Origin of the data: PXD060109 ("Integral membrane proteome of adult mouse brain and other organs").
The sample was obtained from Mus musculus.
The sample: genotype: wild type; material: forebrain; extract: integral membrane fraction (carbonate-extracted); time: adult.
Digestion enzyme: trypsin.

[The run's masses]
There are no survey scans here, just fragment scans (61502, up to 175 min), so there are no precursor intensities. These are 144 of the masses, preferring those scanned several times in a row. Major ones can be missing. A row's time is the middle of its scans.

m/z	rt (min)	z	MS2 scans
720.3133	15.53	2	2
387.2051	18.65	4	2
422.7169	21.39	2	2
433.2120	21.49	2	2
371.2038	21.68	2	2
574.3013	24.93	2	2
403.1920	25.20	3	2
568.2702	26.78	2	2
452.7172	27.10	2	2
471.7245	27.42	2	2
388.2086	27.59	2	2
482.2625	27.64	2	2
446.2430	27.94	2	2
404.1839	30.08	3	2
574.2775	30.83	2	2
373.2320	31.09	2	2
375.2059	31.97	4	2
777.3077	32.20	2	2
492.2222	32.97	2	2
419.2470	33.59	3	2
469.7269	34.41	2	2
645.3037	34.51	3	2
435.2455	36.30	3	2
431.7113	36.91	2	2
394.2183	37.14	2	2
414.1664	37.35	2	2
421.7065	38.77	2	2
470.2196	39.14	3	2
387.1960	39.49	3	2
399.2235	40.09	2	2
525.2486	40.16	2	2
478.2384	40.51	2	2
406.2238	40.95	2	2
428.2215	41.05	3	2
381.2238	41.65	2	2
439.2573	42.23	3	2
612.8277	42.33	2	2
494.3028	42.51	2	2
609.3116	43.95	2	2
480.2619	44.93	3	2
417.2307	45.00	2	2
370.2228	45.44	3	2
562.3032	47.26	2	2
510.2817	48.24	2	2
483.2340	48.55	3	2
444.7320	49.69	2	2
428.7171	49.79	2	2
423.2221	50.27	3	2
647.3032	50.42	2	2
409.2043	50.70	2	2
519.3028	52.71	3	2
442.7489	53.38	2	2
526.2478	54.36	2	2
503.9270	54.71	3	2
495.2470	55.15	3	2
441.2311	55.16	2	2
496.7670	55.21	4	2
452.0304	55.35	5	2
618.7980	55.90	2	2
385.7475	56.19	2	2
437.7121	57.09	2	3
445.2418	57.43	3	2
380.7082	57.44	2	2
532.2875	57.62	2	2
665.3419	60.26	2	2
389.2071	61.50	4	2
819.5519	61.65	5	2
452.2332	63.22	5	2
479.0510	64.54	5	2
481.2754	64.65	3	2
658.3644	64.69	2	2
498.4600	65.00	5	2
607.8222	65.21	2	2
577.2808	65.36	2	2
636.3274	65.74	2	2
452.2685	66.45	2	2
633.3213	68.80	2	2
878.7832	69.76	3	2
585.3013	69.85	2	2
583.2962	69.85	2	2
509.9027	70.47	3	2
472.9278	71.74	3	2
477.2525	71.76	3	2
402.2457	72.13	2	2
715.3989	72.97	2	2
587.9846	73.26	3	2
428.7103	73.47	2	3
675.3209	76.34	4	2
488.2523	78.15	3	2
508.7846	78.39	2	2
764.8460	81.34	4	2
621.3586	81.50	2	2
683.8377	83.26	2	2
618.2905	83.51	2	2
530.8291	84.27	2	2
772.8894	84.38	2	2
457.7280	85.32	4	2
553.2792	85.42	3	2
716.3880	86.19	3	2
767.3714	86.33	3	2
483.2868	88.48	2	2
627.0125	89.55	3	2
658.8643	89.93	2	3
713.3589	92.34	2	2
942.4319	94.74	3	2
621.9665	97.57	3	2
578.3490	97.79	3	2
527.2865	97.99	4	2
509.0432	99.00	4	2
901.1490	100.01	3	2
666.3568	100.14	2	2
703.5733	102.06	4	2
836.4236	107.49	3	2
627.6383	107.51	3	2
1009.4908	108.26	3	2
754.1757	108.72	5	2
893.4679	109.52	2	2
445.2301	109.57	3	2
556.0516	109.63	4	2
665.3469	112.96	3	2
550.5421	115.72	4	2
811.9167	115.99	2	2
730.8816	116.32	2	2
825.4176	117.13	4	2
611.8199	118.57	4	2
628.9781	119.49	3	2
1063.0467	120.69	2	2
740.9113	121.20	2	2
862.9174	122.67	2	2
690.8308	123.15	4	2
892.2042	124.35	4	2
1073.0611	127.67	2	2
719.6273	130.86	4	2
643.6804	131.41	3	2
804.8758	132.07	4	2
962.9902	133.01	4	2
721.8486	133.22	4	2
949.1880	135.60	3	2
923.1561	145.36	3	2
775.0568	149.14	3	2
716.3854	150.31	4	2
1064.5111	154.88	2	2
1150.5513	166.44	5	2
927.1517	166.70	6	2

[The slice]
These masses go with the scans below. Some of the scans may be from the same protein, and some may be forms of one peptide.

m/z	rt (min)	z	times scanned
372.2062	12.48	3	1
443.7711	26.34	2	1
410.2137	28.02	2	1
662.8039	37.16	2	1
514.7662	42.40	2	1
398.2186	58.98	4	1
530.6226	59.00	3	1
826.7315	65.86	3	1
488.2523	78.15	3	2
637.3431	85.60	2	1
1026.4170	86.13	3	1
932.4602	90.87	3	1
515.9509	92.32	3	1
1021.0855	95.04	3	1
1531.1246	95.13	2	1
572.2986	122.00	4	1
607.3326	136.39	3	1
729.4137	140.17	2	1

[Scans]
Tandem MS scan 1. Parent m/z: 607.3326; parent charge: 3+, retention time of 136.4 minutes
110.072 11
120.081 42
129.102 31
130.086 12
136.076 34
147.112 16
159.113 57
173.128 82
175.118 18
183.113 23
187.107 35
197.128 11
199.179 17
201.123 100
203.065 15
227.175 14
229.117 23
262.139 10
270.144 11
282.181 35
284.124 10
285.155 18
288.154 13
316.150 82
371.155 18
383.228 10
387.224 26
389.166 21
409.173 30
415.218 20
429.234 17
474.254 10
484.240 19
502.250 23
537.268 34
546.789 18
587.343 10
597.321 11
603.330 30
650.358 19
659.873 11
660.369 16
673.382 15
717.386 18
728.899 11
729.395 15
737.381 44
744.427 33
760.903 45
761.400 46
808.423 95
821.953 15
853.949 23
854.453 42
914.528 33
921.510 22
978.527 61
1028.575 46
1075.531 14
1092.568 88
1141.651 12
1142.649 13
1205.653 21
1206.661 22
Putative IDs:
1. ISVSDLINGIASLKM(ox)DK [99%]
From: Leukocyte surface antigen CD47 (Cd47, A0A2R8W6P0)
What each peak is:
mz,ion
147.112,y1
262.139,y2
409.173,y3
537.268,y4
650.358,y5
737.381,y6
808.423,y7
921.510,y8
978.527,y9
1092.568,y10
546.789,y10 2+
1205.653,y11
603.330,y11 2+
659.873,y12 2+
717.386,y13 2+
760.903,y14 2+
853.949,y16 2+
201.123,b2
387.224,b4
502.250,b5
129.102,y1-H2O
130.086,y1-NH3
673.382,y6-CH4SO
744.427,y7-CH4SO
914.528,y9-CH4SO
1028.575,y10-CH4SO
1141.651,y11-CH4SO
728.899,y14-CH4SO 2+
821.953,y16-CH4SO 2+
183.113,b2-H2O
282.181,b3-H2O
484.240,b5-H2O
597.321,b6-H2O
173.128,a2
474.254,a5
159.113,int. SV-CO
187.107,int. SV
199.179,int. LI-CO
203.065,int. SD
227.175,int. LI
229.117,int. DL
285.155,int. ING
316.150,int. SDL
389.166,int. SVSD
415.218,int. VSDL
429.234,int. SDLI
660.369,y12 2+ M+1
729.395,y14-CH4SO 2+ M+1
761.400,y14 2+ M+1
854.453,y16 2+ M+1
1142.649,y11-CH4SO M+1
1206.661,y11 M+1

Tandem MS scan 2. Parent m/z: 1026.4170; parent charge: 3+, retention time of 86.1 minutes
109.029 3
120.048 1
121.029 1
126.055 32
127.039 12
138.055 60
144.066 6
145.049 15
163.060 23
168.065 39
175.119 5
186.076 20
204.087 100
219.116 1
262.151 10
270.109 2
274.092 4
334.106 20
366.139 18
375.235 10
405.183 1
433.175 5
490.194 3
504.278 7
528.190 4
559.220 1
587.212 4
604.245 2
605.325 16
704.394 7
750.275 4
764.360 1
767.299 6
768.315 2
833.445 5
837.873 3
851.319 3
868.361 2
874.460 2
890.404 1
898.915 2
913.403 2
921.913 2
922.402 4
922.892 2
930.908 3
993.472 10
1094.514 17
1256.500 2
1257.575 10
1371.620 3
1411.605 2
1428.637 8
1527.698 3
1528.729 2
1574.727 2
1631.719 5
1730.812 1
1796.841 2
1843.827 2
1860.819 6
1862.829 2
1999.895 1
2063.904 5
Putative IDs:
1. DAM(ox)VGNYTC(cam)EVTELSR, glycosylated (about 1216 Da of glycan, composition uncertain) [90%]
From: Leukocyte surface antigen CD47 (Cd47, A0A2R8W6P0)
What each peak is:
mz,ion
175.119,y1
262.151,y2
375.235,y3
504.278,y4
605.325,y5
704.394,y6
833.445,y7
993.472,y8
1094.514,y9
1257.575,y10
1371.620,y11
1428.637,y12
1527.698,y13
764.360,y13 2+
837.873,y14 2+
334.106,b3
433.175,b4
490.194,b5
604.245,b6
767.299,b7
868.361,b8
1256.500,b11
1411.605,y12-NH3
270.109,b3-CH4SO
587.212,b6-NH3
750.275,b7-NH3
851.319,b8-NH3
405.183,a4
138.055,ox HexNAc fragment
144.066,ox HexNAc fragment
168.065,ox HexNAc-2H2O
186.076,ox HexNAc-H2O
204.087,ox HexNAc
366.139,ox HexHexNAc
528.190,ox Hex2HexNAc
930.908,Y0 2+
1860.819,Y0
2063.904,Y1

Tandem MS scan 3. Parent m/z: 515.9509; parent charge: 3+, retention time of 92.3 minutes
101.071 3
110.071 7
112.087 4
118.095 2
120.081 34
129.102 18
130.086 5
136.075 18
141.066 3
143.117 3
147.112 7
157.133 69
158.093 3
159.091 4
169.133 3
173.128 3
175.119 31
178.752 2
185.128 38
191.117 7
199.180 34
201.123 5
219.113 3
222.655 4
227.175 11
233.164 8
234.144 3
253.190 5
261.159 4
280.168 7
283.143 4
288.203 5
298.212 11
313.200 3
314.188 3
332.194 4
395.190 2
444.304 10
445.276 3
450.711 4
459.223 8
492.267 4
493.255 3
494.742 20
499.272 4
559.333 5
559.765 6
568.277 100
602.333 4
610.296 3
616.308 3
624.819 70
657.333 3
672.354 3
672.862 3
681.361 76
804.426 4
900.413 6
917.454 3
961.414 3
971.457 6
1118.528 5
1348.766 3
Putative IDs:
1. AIIIFANEDDIRR [99%]
From: Metabotropic glutamate receptor 4 (Grm4, Q68EF4)
What each peak is:
mz,ion
175.119,y1
444.304,y3
222.655,y3 2+
559.333,y4
280.168,y4 2+
459.223,y7 2+
494.742,y8 2+
568.277,y9 2+
624.819,y10 2+
681.361,y11 2+
185.128,b2
298.212,b3
158.093,y1-NH3
657.333,y5-NH3
900.413,y7-NH3
450.711,y7-NH3 2+
971.457,y8-NH3
1118.528,y9-NH3
559.765,y9-NH3 2+
616.308,y10-NH3 2+
672.354,y11-H2O 2+
157.133,a2
191.117,int. FA-CO
199.180,int. II-CO
219.113,int. FA
227.175,int. II
233.164,int. IF-CO
261.159,int. IF
332.194,int. IFA
112.087,imm. R-NH3
120.081,imm. F
672.862,y11-H2O 2+ M+1

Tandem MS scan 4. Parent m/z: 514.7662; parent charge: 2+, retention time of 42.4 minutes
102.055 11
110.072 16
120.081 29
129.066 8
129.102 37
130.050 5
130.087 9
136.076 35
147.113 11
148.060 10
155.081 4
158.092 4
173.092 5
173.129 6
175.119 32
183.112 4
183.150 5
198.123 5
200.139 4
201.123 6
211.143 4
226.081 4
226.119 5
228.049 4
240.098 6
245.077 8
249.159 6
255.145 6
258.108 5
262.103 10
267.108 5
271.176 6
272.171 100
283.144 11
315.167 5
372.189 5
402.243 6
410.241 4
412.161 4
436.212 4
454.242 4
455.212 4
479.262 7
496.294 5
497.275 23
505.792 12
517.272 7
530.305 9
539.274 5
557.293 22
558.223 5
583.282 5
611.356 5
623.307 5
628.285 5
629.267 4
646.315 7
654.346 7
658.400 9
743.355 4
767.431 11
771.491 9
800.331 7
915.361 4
Putative IDs:
1. KAVEEPLNE [99%]
From: a variant or close relative of Leukocyte surface antigen CD47 (Cd47, A0A2R8W6P0)
What each peak is:
mz,ion
148.060,y1
262.103,y2
200.139,b2
557.293,b5
654.346,b6
767.431,b7
130.050,y1-H2O
245.077,y2-NH3
455.212,y4-NH3
183.112,b2-NH3
410.241,b4-H2O
102.055,imm. E
Another precursor seems to contribute: HEYQANGPEDLNR, 3+, precursor 514.90. Ions: y1 175.119, b2 267.108, y3 402.243, y4 517.272, b5 629.267, y5 646.315, b7 800.331

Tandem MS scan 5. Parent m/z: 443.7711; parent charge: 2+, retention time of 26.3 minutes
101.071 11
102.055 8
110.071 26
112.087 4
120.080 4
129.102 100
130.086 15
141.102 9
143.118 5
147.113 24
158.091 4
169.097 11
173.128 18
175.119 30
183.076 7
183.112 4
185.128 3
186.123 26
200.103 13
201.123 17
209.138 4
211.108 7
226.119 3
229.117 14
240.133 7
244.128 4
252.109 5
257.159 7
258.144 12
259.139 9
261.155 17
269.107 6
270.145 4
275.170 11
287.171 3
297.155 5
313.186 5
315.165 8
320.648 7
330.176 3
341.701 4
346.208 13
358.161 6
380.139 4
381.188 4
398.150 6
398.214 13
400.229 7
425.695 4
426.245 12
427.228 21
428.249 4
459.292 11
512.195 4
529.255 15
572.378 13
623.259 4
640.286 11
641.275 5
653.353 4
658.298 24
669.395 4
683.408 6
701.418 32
Putative IDs:
1. GKELLAQK [99%]
From: BAR/IMD domain-containing adapter protein 2 (Baiap2, Q8BKX1)
What each peak is:
mz,ion
147.113,y1
275.170,y2
346.208,y3
459.292,y4
572.378,y5
701.418,y6
186.123,b2
315.165,b3
428.249,b4
129.102,y1-H2O
130.086,y1-NH3
257.159,y2-H2O
258.144,y2-NH3
683.408,y6-H2O
169.097,b2-NH3
297.155,b3-H2O
287.171,a3
313.186,int. LAQ
101.071,imm. Q
102.055,imm. E

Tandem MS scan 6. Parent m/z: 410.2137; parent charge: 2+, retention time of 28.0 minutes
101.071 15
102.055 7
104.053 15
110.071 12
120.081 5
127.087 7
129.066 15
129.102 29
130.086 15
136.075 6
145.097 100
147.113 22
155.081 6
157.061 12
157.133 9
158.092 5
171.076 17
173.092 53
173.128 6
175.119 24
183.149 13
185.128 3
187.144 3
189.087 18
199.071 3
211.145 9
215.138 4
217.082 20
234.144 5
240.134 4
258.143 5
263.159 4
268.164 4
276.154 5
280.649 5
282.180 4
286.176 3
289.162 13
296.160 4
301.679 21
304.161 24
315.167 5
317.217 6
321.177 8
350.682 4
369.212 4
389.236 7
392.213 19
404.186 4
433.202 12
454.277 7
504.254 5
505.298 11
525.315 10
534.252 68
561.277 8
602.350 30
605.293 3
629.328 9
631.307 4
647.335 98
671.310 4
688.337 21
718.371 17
Putative IDs:
1. TALTEER [99%]
From: BAR/IMD domain-containing adapter protein 2 (Baiap2, Q8BKX1)
What each peak is:
mz,ion
175.119,y1
304.161,y2
433.202,y3
534.252,y4
647.335,y5
718.371,y6
173.092,b2
286.176,b3
158.092,y1-NH3
629.328,y5-H2O
315.167,y5-H2O 2+
350.682,y6-H2O 2+
155.081,b2-H2O
268.164,b3-H2O
369.212,b4-H2O
145.097,a2
157.133,int. AL-CO
185.128,int. AL
187.144,int. LT-CO
215.138,int. LT
102.055,imm. E

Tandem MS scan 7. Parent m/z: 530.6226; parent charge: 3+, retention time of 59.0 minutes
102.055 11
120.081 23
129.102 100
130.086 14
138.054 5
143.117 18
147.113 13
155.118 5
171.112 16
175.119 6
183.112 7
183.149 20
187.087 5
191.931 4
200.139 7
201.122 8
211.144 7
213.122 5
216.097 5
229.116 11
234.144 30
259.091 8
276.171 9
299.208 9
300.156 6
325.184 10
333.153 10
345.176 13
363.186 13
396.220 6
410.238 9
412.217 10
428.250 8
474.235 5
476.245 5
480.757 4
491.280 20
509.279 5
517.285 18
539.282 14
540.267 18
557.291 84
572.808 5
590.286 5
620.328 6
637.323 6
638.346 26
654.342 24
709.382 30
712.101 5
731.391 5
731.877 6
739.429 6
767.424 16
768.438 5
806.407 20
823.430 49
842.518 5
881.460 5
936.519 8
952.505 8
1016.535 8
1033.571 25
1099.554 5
Putative IDs:
1. KAVEEPLNAFKESK [99%]
From: Leukocyte surface antigen CD47 (Cd47, A0A2R8W6P0)
What each peak is:
mz,ion
147.113,y1
234.144,y2
363.186,y3
491.280,y4
638.346,y5
709.382,y6
823.430,y7
412.217,y7 2+
936.519,y8
1033.571,y9
517.285,y9 2+
731.391,y13 2+
200.139,b2
299.208,b3
428.250,b4
557.291,b5
654.342,b6
767.424,b7
881.460,b8
952.505,b9
129.102,y1-H2O
130.086,y1-NH3
345.176,y3-H2O
806.407,y7-NH3
1016.535,y9-NH3
572.808,y10-H2O 2+
183.112,b2-NH3
410.238,b4-H2O
539.282,b5-H2O
540.267,b5-NH3
637.323,b6-NH3
739.429,a7
143.117,int. AV-CO
171.112,int. AV
183.149,int. PL-CO
201.122,int. VE-CO
211.144,int. PL
229.116,int. VE
259.091,int. EE
276.171,int. FK
300.156,int. AVE
325.184,int. PLN
333.153,int. NAF
396.220,int. PLNA
102.055,imm. E
120.081,imm. F

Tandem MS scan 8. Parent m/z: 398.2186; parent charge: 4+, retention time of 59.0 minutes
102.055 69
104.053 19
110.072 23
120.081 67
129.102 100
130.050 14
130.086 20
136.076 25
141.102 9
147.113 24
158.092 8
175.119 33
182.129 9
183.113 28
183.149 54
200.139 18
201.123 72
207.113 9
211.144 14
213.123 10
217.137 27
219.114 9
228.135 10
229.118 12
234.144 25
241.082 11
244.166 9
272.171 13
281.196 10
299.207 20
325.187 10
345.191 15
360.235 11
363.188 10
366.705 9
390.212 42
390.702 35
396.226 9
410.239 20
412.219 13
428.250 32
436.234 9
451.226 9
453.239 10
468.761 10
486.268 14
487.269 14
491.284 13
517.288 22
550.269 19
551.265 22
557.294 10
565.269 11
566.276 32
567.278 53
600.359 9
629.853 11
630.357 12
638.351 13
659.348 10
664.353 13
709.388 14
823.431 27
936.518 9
Same neutral mass as scan 7, at another charge and at about the same time. The peaks in common include that scan's y3, y4, y5, y6, y7, y7 2+, y8 and y9 2+.
Putative IDs:
1. KAVEEPLNAFKESK [99%]
From: Leukocyte surface antigen CD47 (Cd47, A0A2R8W6P0)
What each peak is:
mz,ion
147.113,y1
234.144,y2
363.188,y3
491.284,y4
638.351,y5
709.388,y6
823.431,y7
412.219,y7 2+
936.518,y8
468.761,y8 2+
517.288,y9 2+
345.191,y9 3+
200.139,b2
299.207,b3
428.250,b4
557.294,b5
129.102,y1-H2O
130.086,y1-NH3
182.129,b2-H2O
183.113,b2-NH3
281.196,b3-H2O
141.102,b3-H2O 2+
410.239,b4-H2O
325.187,int. PLN
396.226,int. PLNA
102.055,imm. E
120.081,imm. F

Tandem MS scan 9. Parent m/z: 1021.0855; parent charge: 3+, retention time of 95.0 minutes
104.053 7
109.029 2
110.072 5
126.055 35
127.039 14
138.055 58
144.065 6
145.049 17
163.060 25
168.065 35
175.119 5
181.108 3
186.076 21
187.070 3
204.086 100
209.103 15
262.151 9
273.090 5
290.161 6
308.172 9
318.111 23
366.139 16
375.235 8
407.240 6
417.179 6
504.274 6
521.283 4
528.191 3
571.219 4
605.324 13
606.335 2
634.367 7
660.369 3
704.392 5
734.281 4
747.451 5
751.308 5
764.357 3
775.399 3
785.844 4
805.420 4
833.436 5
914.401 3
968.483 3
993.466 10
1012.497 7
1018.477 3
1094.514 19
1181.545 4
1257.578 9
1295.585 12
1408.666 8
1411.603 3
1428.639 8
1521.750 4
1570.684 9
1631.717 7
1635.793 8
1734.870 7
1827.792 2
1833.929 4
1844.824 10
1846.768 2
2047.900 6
Putative IDs:
1. DAMVGN(HexNAc2Hex5)YTC(cam)EVTELSR [90%]
From: Leukocyte surface antigen CD47 (Cd47, A0A2R8W6P0)
What each peak is:
mz,ion
175.119,y1
262.151,y2
375.235,y3
504.274,y4
605.324,y5
704.392,y6
833.436,y7
993.466,y8
1094.514,y9
1257.578,y10
1428.639,y12
764.357,y13 2+
187.070,b2
318.111,b3
417.179,b4
751.308,b7
1411.603,y12-NH3
571.219,b6-NH3
734.281,b7-NH3
138.055,ox HexNAc fragment
144.065,ox HexNAc fragment
168.065,ox HexNAc-2H2O
186.076,ox HexNAc-H2O
204.086,ox HexNAc
366.139,ox HexHexNAc
528.191,ox Hex2HexNAc
1844.824,Y0
2047.900,Y1
104.053,imm. M

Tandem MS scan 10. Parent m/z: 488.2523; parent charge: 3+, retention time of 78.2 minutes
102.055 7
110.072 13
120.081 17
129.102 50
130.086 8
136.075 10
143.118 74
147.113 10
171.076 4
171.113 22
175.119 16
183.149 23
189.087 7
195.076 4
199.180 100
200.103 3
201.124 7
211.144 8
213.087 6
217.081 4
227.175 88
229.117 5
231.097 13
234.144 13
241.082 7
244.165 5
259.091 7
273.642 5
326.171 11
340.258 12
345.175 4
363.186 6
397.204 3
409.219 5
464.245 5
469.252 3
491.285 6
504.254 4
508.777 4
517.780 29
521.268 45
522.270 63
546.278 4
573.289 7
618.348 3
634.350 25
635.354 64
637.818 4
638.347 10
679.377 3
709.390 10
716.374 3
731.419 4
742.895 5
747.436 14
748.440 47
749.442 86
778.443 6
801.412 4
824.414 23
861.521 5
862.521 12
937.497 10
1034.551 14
Against scan 8, the neutral mass is about 127.11 Da lighter. Recurring here: that scan's y1, y2, y3, y4, y5 and y6.
Putative IDs:
1. AVEEPLN(deam)AFKESK [99%]
From: Leukocyte surface antigen CD47 (Cd47, A0A2R8W6P0)
What each peak is:
mz,ion
147.113,y1
234.144,y2
363.186,y3
491.285,y4
638.347,y5
709.390,y6
824.414,y7
937.497,y8
469.252,y8 2+
1034.551,y9
517.780,y9 2+
171.113,b2
129.102,y1-H2O
130.086,y1-NH3
345.175,y3-H2O
508.777,y9-H2O 2+
573.289,y10-H2O 2+
637.818,y11-H2O 2+
143.118,a2
326.171,int. PLN(deam)
102.055,imm. E
120.081,imm. F

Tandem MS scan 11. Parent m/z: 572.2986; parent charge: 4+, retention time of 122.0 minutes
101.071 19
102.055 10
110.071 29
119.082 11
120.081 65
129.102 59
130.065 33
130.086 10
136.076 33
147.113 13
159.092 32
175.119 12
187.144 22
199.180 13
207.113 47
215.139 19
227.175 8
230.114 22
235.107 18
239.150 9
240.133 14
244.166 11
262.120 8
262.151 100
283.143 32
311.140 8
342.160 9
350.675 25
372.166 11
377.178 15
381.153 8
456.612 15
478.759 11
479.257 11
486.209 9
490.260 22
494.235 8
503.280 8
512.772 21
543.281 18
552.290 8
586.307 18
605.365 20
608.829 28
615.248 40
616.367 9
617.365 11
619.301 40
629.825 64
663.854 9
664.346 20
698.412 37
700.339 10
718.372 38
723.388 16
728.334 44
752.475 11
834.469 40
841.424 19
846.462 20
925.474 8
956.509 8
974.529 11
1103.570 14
Putative IDs:
1. SFHNELLTQLEQKVELDSR [99%]
From: BAR/IMD domain-containing adapter protein 2 (Baiap2, Q8BKX1)
What each peak is:
mz,ion
175.119,y1
262.151,y2
377.178,y3
490.260,y4
619.301,y5
718.372,y6
846.462,y7
974.529,y8
1103.570,y9
552.290,y9 2+
608.829,y10 2+
723.388,y12 2+
235.107,b2
372.166,b3
486.209,b4
615.248,b5
728.334,b6
841.424,b7
956.509,y8-H2O
478.759,y8-H2O 2+
479.257,y8-NH3 2+
543.281,y9-H2O 2+
663.854,y11-H2O 2+
664.346,y11-NH3 2+
207.113,a2
700.339,a6
187.144,int. LT-CO
199.180,int. LL-CO
215.139,int. LT
227.175,int. LL
230.114,int. TQ
381.153,int. HNE
494.235,int. HNEL
101.071,imm. Q
102.055,imm. E
110.071,imm. H
120.081,imm. F

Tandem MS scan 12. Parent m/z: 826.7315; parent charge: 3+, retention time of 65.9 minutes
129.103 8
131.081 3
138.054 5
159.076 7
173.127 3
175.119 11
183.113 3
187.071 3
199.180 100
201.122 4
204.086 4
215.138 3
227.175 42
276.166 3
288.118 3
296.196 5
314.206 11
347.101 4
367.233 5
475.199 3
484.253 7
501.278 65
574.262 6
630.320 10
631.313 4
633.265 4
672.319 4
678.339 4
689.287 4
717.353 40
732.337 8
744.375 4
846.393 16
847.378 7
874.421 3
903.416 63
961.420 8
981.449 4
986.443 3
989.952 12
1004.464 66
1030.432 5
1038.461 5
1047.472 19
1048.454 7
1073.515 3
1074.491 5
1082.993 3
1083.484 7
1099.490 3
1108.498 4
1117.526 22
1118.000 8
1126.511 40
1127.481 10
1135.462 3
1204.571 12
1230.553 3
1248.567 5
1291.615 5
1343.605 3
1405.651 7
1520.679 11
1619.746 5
Putative IDs:
1. ILSAQ(deam)GC(cam)KVDNSSLTGESEPQTR [98%]
From: Potassium-transporting ATPase alpha chain 1 (Atp4a, Q64436)
What each peak is:
mz,ion
175.119,y1
276.166,y2
501.278,y4
630.320,y5
717.353,y6
846.393,y7
903.416,y8
1004.464,y9
1204.571,y11
1291.615,y12
1405.651,y13
1520.679,y14
1619.746,y15
874.421,y16 2+
1047.472,y19 2+
1082.993,y20 2+
1126.511,y21 2+
227.175,b2
314.206,b3
484.253,y4-NH3
986.443,y9-H2O
1038.461,y19-H2O 2+
1118.000,y21-NH3 2+
296.196,b3-H2O
367.233,b4-H2O
672.319,b13-H2O 2+
199.180,a2
131.081,int. SA-CO
159.076,int. SA
173.127,int. LS-CO
183.113,int. LS-H2O
187.071,int. Q(deam)G
201.122,int. LS
215.138,int. LT
288.118,int. SAQ(deam)
347.101,int. Q(deam)GC(cam)
475.199,int. Q(deam)GC(cam)K

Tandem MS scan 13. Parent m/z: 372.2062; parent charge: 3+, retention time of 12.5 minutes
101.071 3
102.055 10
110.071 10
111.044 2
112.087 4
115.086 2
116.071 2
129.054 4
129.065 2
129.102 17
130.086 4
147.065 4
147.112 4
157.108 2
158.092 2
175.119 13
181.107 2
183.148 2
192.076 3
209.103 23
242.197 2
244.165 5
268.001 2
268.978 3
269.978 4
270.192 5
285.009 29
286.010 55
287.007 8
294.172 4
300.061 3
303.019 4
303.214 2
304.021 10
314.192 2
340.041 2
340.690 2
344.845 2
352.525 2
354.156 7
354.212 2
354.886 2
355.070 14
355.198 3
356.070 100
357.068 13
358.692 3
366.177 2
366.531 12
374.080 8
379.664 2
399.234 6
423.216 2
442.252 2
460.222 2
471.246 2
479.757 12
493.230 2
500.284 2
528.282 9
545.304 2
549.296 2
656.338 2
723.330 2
Putative IDs:
1. RLEEQQRR [99%]
From: Traf2 and NCK-interacting protein kinase (Tnik, P83510) (or a close relative)
What each peak is:
mz,ion
175.119,y1
294.172,y4 2+
358.692,y5 2+
423.216,y6 2+
479.757,y7 2+
270.192,b2
399.234,b3
528.282,b4
656.338,b5
157.108,y1-H2O
158.092,y1-NH3
314.192,y2-NH3
442.252,y3-NH3
471.246,y7-NH3 2+
242.197,a2
500.284,a4
366.531,precursor-NH3 3+
101.071,imm. Q
102.055,imm. E
112.087,imm. R-NH3

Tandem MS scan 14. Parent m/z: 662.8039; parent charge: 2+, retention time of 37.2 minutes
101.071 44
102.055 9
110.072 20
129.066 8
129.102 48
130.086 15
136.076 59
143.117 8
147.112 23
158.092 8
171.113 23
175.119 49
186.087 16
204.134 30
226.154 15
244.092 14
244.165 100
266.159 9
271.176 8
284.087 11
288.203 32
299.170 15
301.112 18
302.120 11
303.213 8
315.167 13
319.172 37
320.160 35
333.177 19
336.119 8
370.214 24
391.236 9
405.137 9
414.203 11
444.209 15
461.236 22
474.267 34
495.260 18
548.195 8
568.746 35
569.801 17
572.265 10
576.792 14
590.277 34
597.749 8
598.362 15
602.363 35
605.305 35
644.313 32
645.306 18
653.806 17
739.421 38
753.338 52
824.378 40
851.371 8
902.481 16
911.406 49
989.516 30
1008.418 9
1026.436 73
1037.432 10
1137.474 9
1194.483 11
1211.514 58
Putative IDs:
1. IGQDSAYEQEGK [99%]
From: Metabotropic glutamate receptor 4 (Grm4, Q68EF4)
What each peak is:
mz,ion
147.112,y1
204.134,y2
333.177,y3
461.236,y4
590.277,y5
753.338,y6
824.378,y7
911.406,y8
1026.436,y9
1211.514,y11
171.113,b2
299.170,b3
414.203,b4
572.265,b6
129.102,y1-H2O
130.086,y1-NH3
315.167,y3-H2O
444.209,y4-NH3
1008.418,y9-H2O
1137.474,y10-NH3
568.746,y10-H2O 2+
1194.483,y11-NH3
597.749,y11-NH3 2+
143.117,a2
271.176,a3
653.806,precursor-H2O 2+
158.092,int. GQ-CO
186.087,int. GQ
244.092,int. QD
301.112,int. GQD
101.071,imm. Q
102.055,imm. E
136.076,imm. Y

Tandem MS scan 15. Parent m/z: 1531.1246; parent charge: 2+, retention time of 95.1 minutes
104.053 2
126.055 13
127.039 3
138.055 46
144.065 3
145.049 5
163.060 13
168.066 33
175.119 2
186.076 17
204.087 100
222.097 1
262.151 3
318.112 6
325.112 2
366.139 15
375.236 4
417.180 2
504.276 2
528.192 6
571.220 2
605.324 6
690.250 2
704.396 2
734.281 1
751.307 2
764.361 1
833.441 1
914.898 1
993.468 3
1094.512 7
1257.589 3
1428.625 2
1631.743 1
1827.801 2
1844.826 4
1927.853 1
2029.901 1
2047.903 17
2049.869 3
Putative IDs:
1. DAMVGN(HexNAc2Hex5)YTC(cam)EVTELSR [90%]
From: Leukocyte surface antigen CD47 (Cd47, A0A2R8W6P0)
What each peak is:
mz,ion
175.119,y1
262.151,y2
375.236,y3
504.276,y4
605.324,y5
704.396,y6
833.441,y7
993.468,y8
1094.512,y9
1257.589,y10
1428.625,y12
764.361,y13 2+
318.112,b3
417.180,b4
751.307,b7
571.220,b6-NH3
734.281,b7-NH3
138.055,ox HexNAc fragment
144.065,ox HexNAc fragment
168.066,ox HexNAc-2H2O
186.076,ox HexNAc-H2O
204.087,ox HexNAc
366.139,ox HexHexNAc
528.192,ox Hex2HexNAc
1844.826,Y0
2047.903,Y1
104.053,imm. M

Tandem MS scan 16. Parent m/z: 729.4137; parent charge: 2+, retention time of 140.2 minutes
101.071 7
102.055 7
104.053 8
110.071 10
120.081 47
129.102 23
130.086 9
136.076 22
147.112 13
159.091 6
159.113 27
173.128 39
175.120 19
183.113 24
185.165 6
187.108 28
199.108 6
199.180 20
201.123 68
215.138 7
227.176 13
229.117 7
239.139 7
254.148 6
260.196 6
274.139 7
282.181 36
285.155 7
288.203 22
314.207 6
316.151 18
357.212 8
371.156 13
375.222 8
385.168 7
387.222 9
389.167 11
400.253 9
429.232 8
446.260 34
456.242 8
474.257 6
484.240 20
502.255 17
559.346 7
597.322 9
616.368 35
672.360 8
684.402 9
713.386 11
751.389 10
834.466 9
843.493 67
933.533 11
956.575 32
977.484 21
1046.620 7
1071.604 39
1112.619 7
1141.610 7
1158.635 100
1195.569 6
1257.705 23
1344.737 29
Against scan 1, this peptide measures about 362.16 Da lighter. Shared peaks include scan 1's b2, b4, b5 and y1. Shifted by that mass: that scan's y6 to 375.222 (y3 here), y7 to 446.260 (y4 here), y8 to 559.346 (y5 here), y9 to 616.368 (y6 here), y11 to 843.493 (y8 here).
Putative IDs:
1. ISVSDLINGIAS(fo)LK [90%]
From: Leukocyte surface antigen CD47 (Cd47, A0A2R8W6P0)
What each peak is:
mz,ion
147.112,y1
260.196,y2
375.222,y3
446.260,y4
559.346,y5
616.368,y6
843.493,y8
956.575,y9
1071.604,y10
1158.635,y11
1257.705,y12
1344.737,y13
201.123,b2
387.222,b4
502.255,b5
129.102,y1-H2O
130.086,y1-NH3
357.212,y3-H2O
429.232,y4-NH3
713.386,y7-NH3
1141.610,y11-NH3
183.113,b2-H2O
282.181,b3-H2O
484.240,b5-H2O
597.322,b6-H2O
173.128,a2
474.257,a5
159.113,int. SV-CO
187.108,int. SV
199.180,int. LI-CO
227.176,int. LI
229.117,int. DL
274.139,int. SVS
285.155,int. ING
316.151,int. SDL
389.167,int. SVSD
456.242,int. DLIN

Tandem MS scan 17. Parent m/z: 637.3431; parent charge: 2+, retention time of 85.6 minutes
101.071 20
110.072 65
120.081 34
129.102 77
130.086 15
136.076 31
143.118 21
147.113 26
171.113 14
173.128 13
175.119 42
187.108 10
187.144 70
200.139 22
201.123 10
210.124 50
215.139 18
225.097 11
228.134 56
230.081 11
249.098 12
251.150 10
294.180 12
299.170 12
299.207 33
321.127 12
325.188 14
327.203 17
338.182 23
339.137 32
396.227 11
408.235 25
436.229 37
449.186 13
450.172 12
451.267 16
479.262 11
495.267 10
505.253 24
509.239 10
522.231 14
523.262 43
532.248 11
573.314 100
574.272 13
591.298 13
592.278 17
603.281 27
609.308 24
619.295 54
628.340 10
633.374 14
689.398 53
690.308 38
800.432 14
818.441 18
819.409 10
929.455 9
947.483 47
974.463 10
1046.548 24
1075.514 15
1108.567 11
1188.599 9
Putative IDs:
1. K(fo)AVEEPLNAFK [90%]
From: Leukocyte surface antigen CD47 (Cd47, A0A2R8W6P0)
What each peak is:
mz,ion
147.113,y1
294.180,y2
479.262,y4
689.398,y6
818.441,y7
947.483,y8
1046.548,y9
228.134,b2
327.203,b3
130.086,y1-NH3
800.432,y7-H2O
210.124,b2-H2O
129.102,a1
200.139,a2
299.207,a3
628.340,precursor-H2O 2+
299.170,int. LNA
325.188,int. PLN
396.227,int. PLNA
120.081,imm. F

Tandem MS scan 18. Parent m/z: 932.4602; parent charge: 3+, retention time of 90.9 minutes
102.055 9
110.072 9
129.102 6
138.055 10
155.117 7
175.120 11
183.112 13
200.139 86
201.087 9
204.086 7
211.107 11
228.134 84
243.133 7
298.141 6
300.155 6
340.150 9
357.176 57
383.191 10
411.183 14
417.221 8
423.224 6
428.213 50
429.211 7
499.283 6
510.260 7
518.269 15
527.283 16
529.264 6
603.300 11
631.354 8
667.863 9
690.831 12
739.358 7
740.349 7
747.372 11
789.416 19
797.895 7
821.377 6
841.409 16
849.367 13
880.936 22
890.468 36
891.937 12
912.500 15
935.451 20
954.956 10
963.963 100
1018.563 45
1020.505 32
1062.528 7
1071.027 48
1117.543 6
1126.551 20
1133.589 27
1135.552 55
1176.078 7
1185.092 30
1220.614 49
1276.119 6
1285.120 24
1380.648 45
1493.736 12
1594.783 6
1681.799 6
Putative IDs:
1. NLEAVETLGSTSVIC(cam)SDKTGTLTQNR at M+1 [90%]
From: Potassium-transporting ATPase alpha chain 1 (Atp4a, Q64436)
What each peak is:
mz,ion
175.120,y1
417.221,y3
518.269,y4
631.354,y5
789.416,y7
890.468,y8
1018.563,y9
1133.589,y10
1220.614,y11
1380.648,y12
690.831,y12 2+
1493.736,y13
747.372,y13 2+
228.134,b2
357.176,b3
428.213,b4
527.283,b5
211.107,b2-NH3
340.150,b3-NH3
411.183,b4-NH3
510.260,b5-NH3
739.358,b7-H2O
740.349,b7-NH3
200.139,a2
201.087,int. EA
243.133,int. LE
300.155,int. EAV
102.055,imm. E

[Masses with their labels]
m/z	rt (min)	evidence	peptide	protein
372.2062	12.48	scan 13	RLEEQQRR	Tnik (or a close relative)
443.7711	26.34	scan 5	GKELLAQK	Baiap2
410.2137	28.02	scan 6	TALTEER	Baiap2
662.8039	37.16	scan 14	IGQDSAYEQEGK	Grm4
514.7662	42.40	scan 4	KAVEEPLNE	a variant or close relative of Cd47
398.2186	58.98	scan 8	KAVEEPLNAFKESK	Cd47
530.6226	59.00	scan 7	KAVEEPLNAFKESK	Cd47
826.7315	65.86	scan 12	ILSAQ(deam)GC(cam)KVDNSSLTGESEPQTR	Atp4a
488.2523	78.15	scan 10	AVEEPLN(deam)AFKESK	Cd47
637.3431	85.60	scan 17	K(fo)AVEEPLNAFK	Cd47
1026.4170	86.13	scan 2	DAM(ox)VGNYTC(cam)EVTELSR with an N-glycan of about 1216 Da, composition not settled	Cd47
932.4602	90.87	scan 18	NLEAVETLGSTSVIC(cam)SDKTGTLTQNR at M+1	Atp4a
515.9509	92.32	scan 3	AIIIFANEDDIRR	Grm4
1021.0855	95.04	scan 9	DAMVGN(HexNAc2Hex5)YTC(cam)EVTELSR	Cd47
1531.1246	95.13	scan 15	DAMVGN(HexNAc2Hex5)YTC(cam)EVTELSR	Cd47
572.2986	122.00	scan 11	SFHNELLTQLEQKVELDSR	Baiap2
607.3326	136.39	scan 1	ISVSDLINGIASLKM(ox)DK	Cd47
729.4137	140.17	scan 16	ISVSDLINGIAS(fo)LK	Cd47

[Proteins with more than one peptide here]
- Scans 1, 2, 4, 7, 8, 9, 10, 15, 16 and 17: 7 peptides of Leukocyte surface antigen CD47 (Cd47, A0A2R8W6P0) or of its close relatives.
- Scans 3 and 14: 2 peptides of Metabotropic glutamate receptor 4 (Grm4, Q68EF4). These scans cover residues 280-292 and 394-405 of its 912 residues.
- Scans 5, 6 and 11: 3 peptides of BAR/IMD domain-containing adapter protein 2 (Baiap2, Q8BKX1). These scans cover residues 96-114, 185-191 and 215-222 of its 535 residues.
- Scans 12 and 18: 2 peptides of Potassium-transporting ATPase alpha chain 1 (Atp4a, Q64436). These scans cover residues 215-237 and 370-395 of its 1034 residues.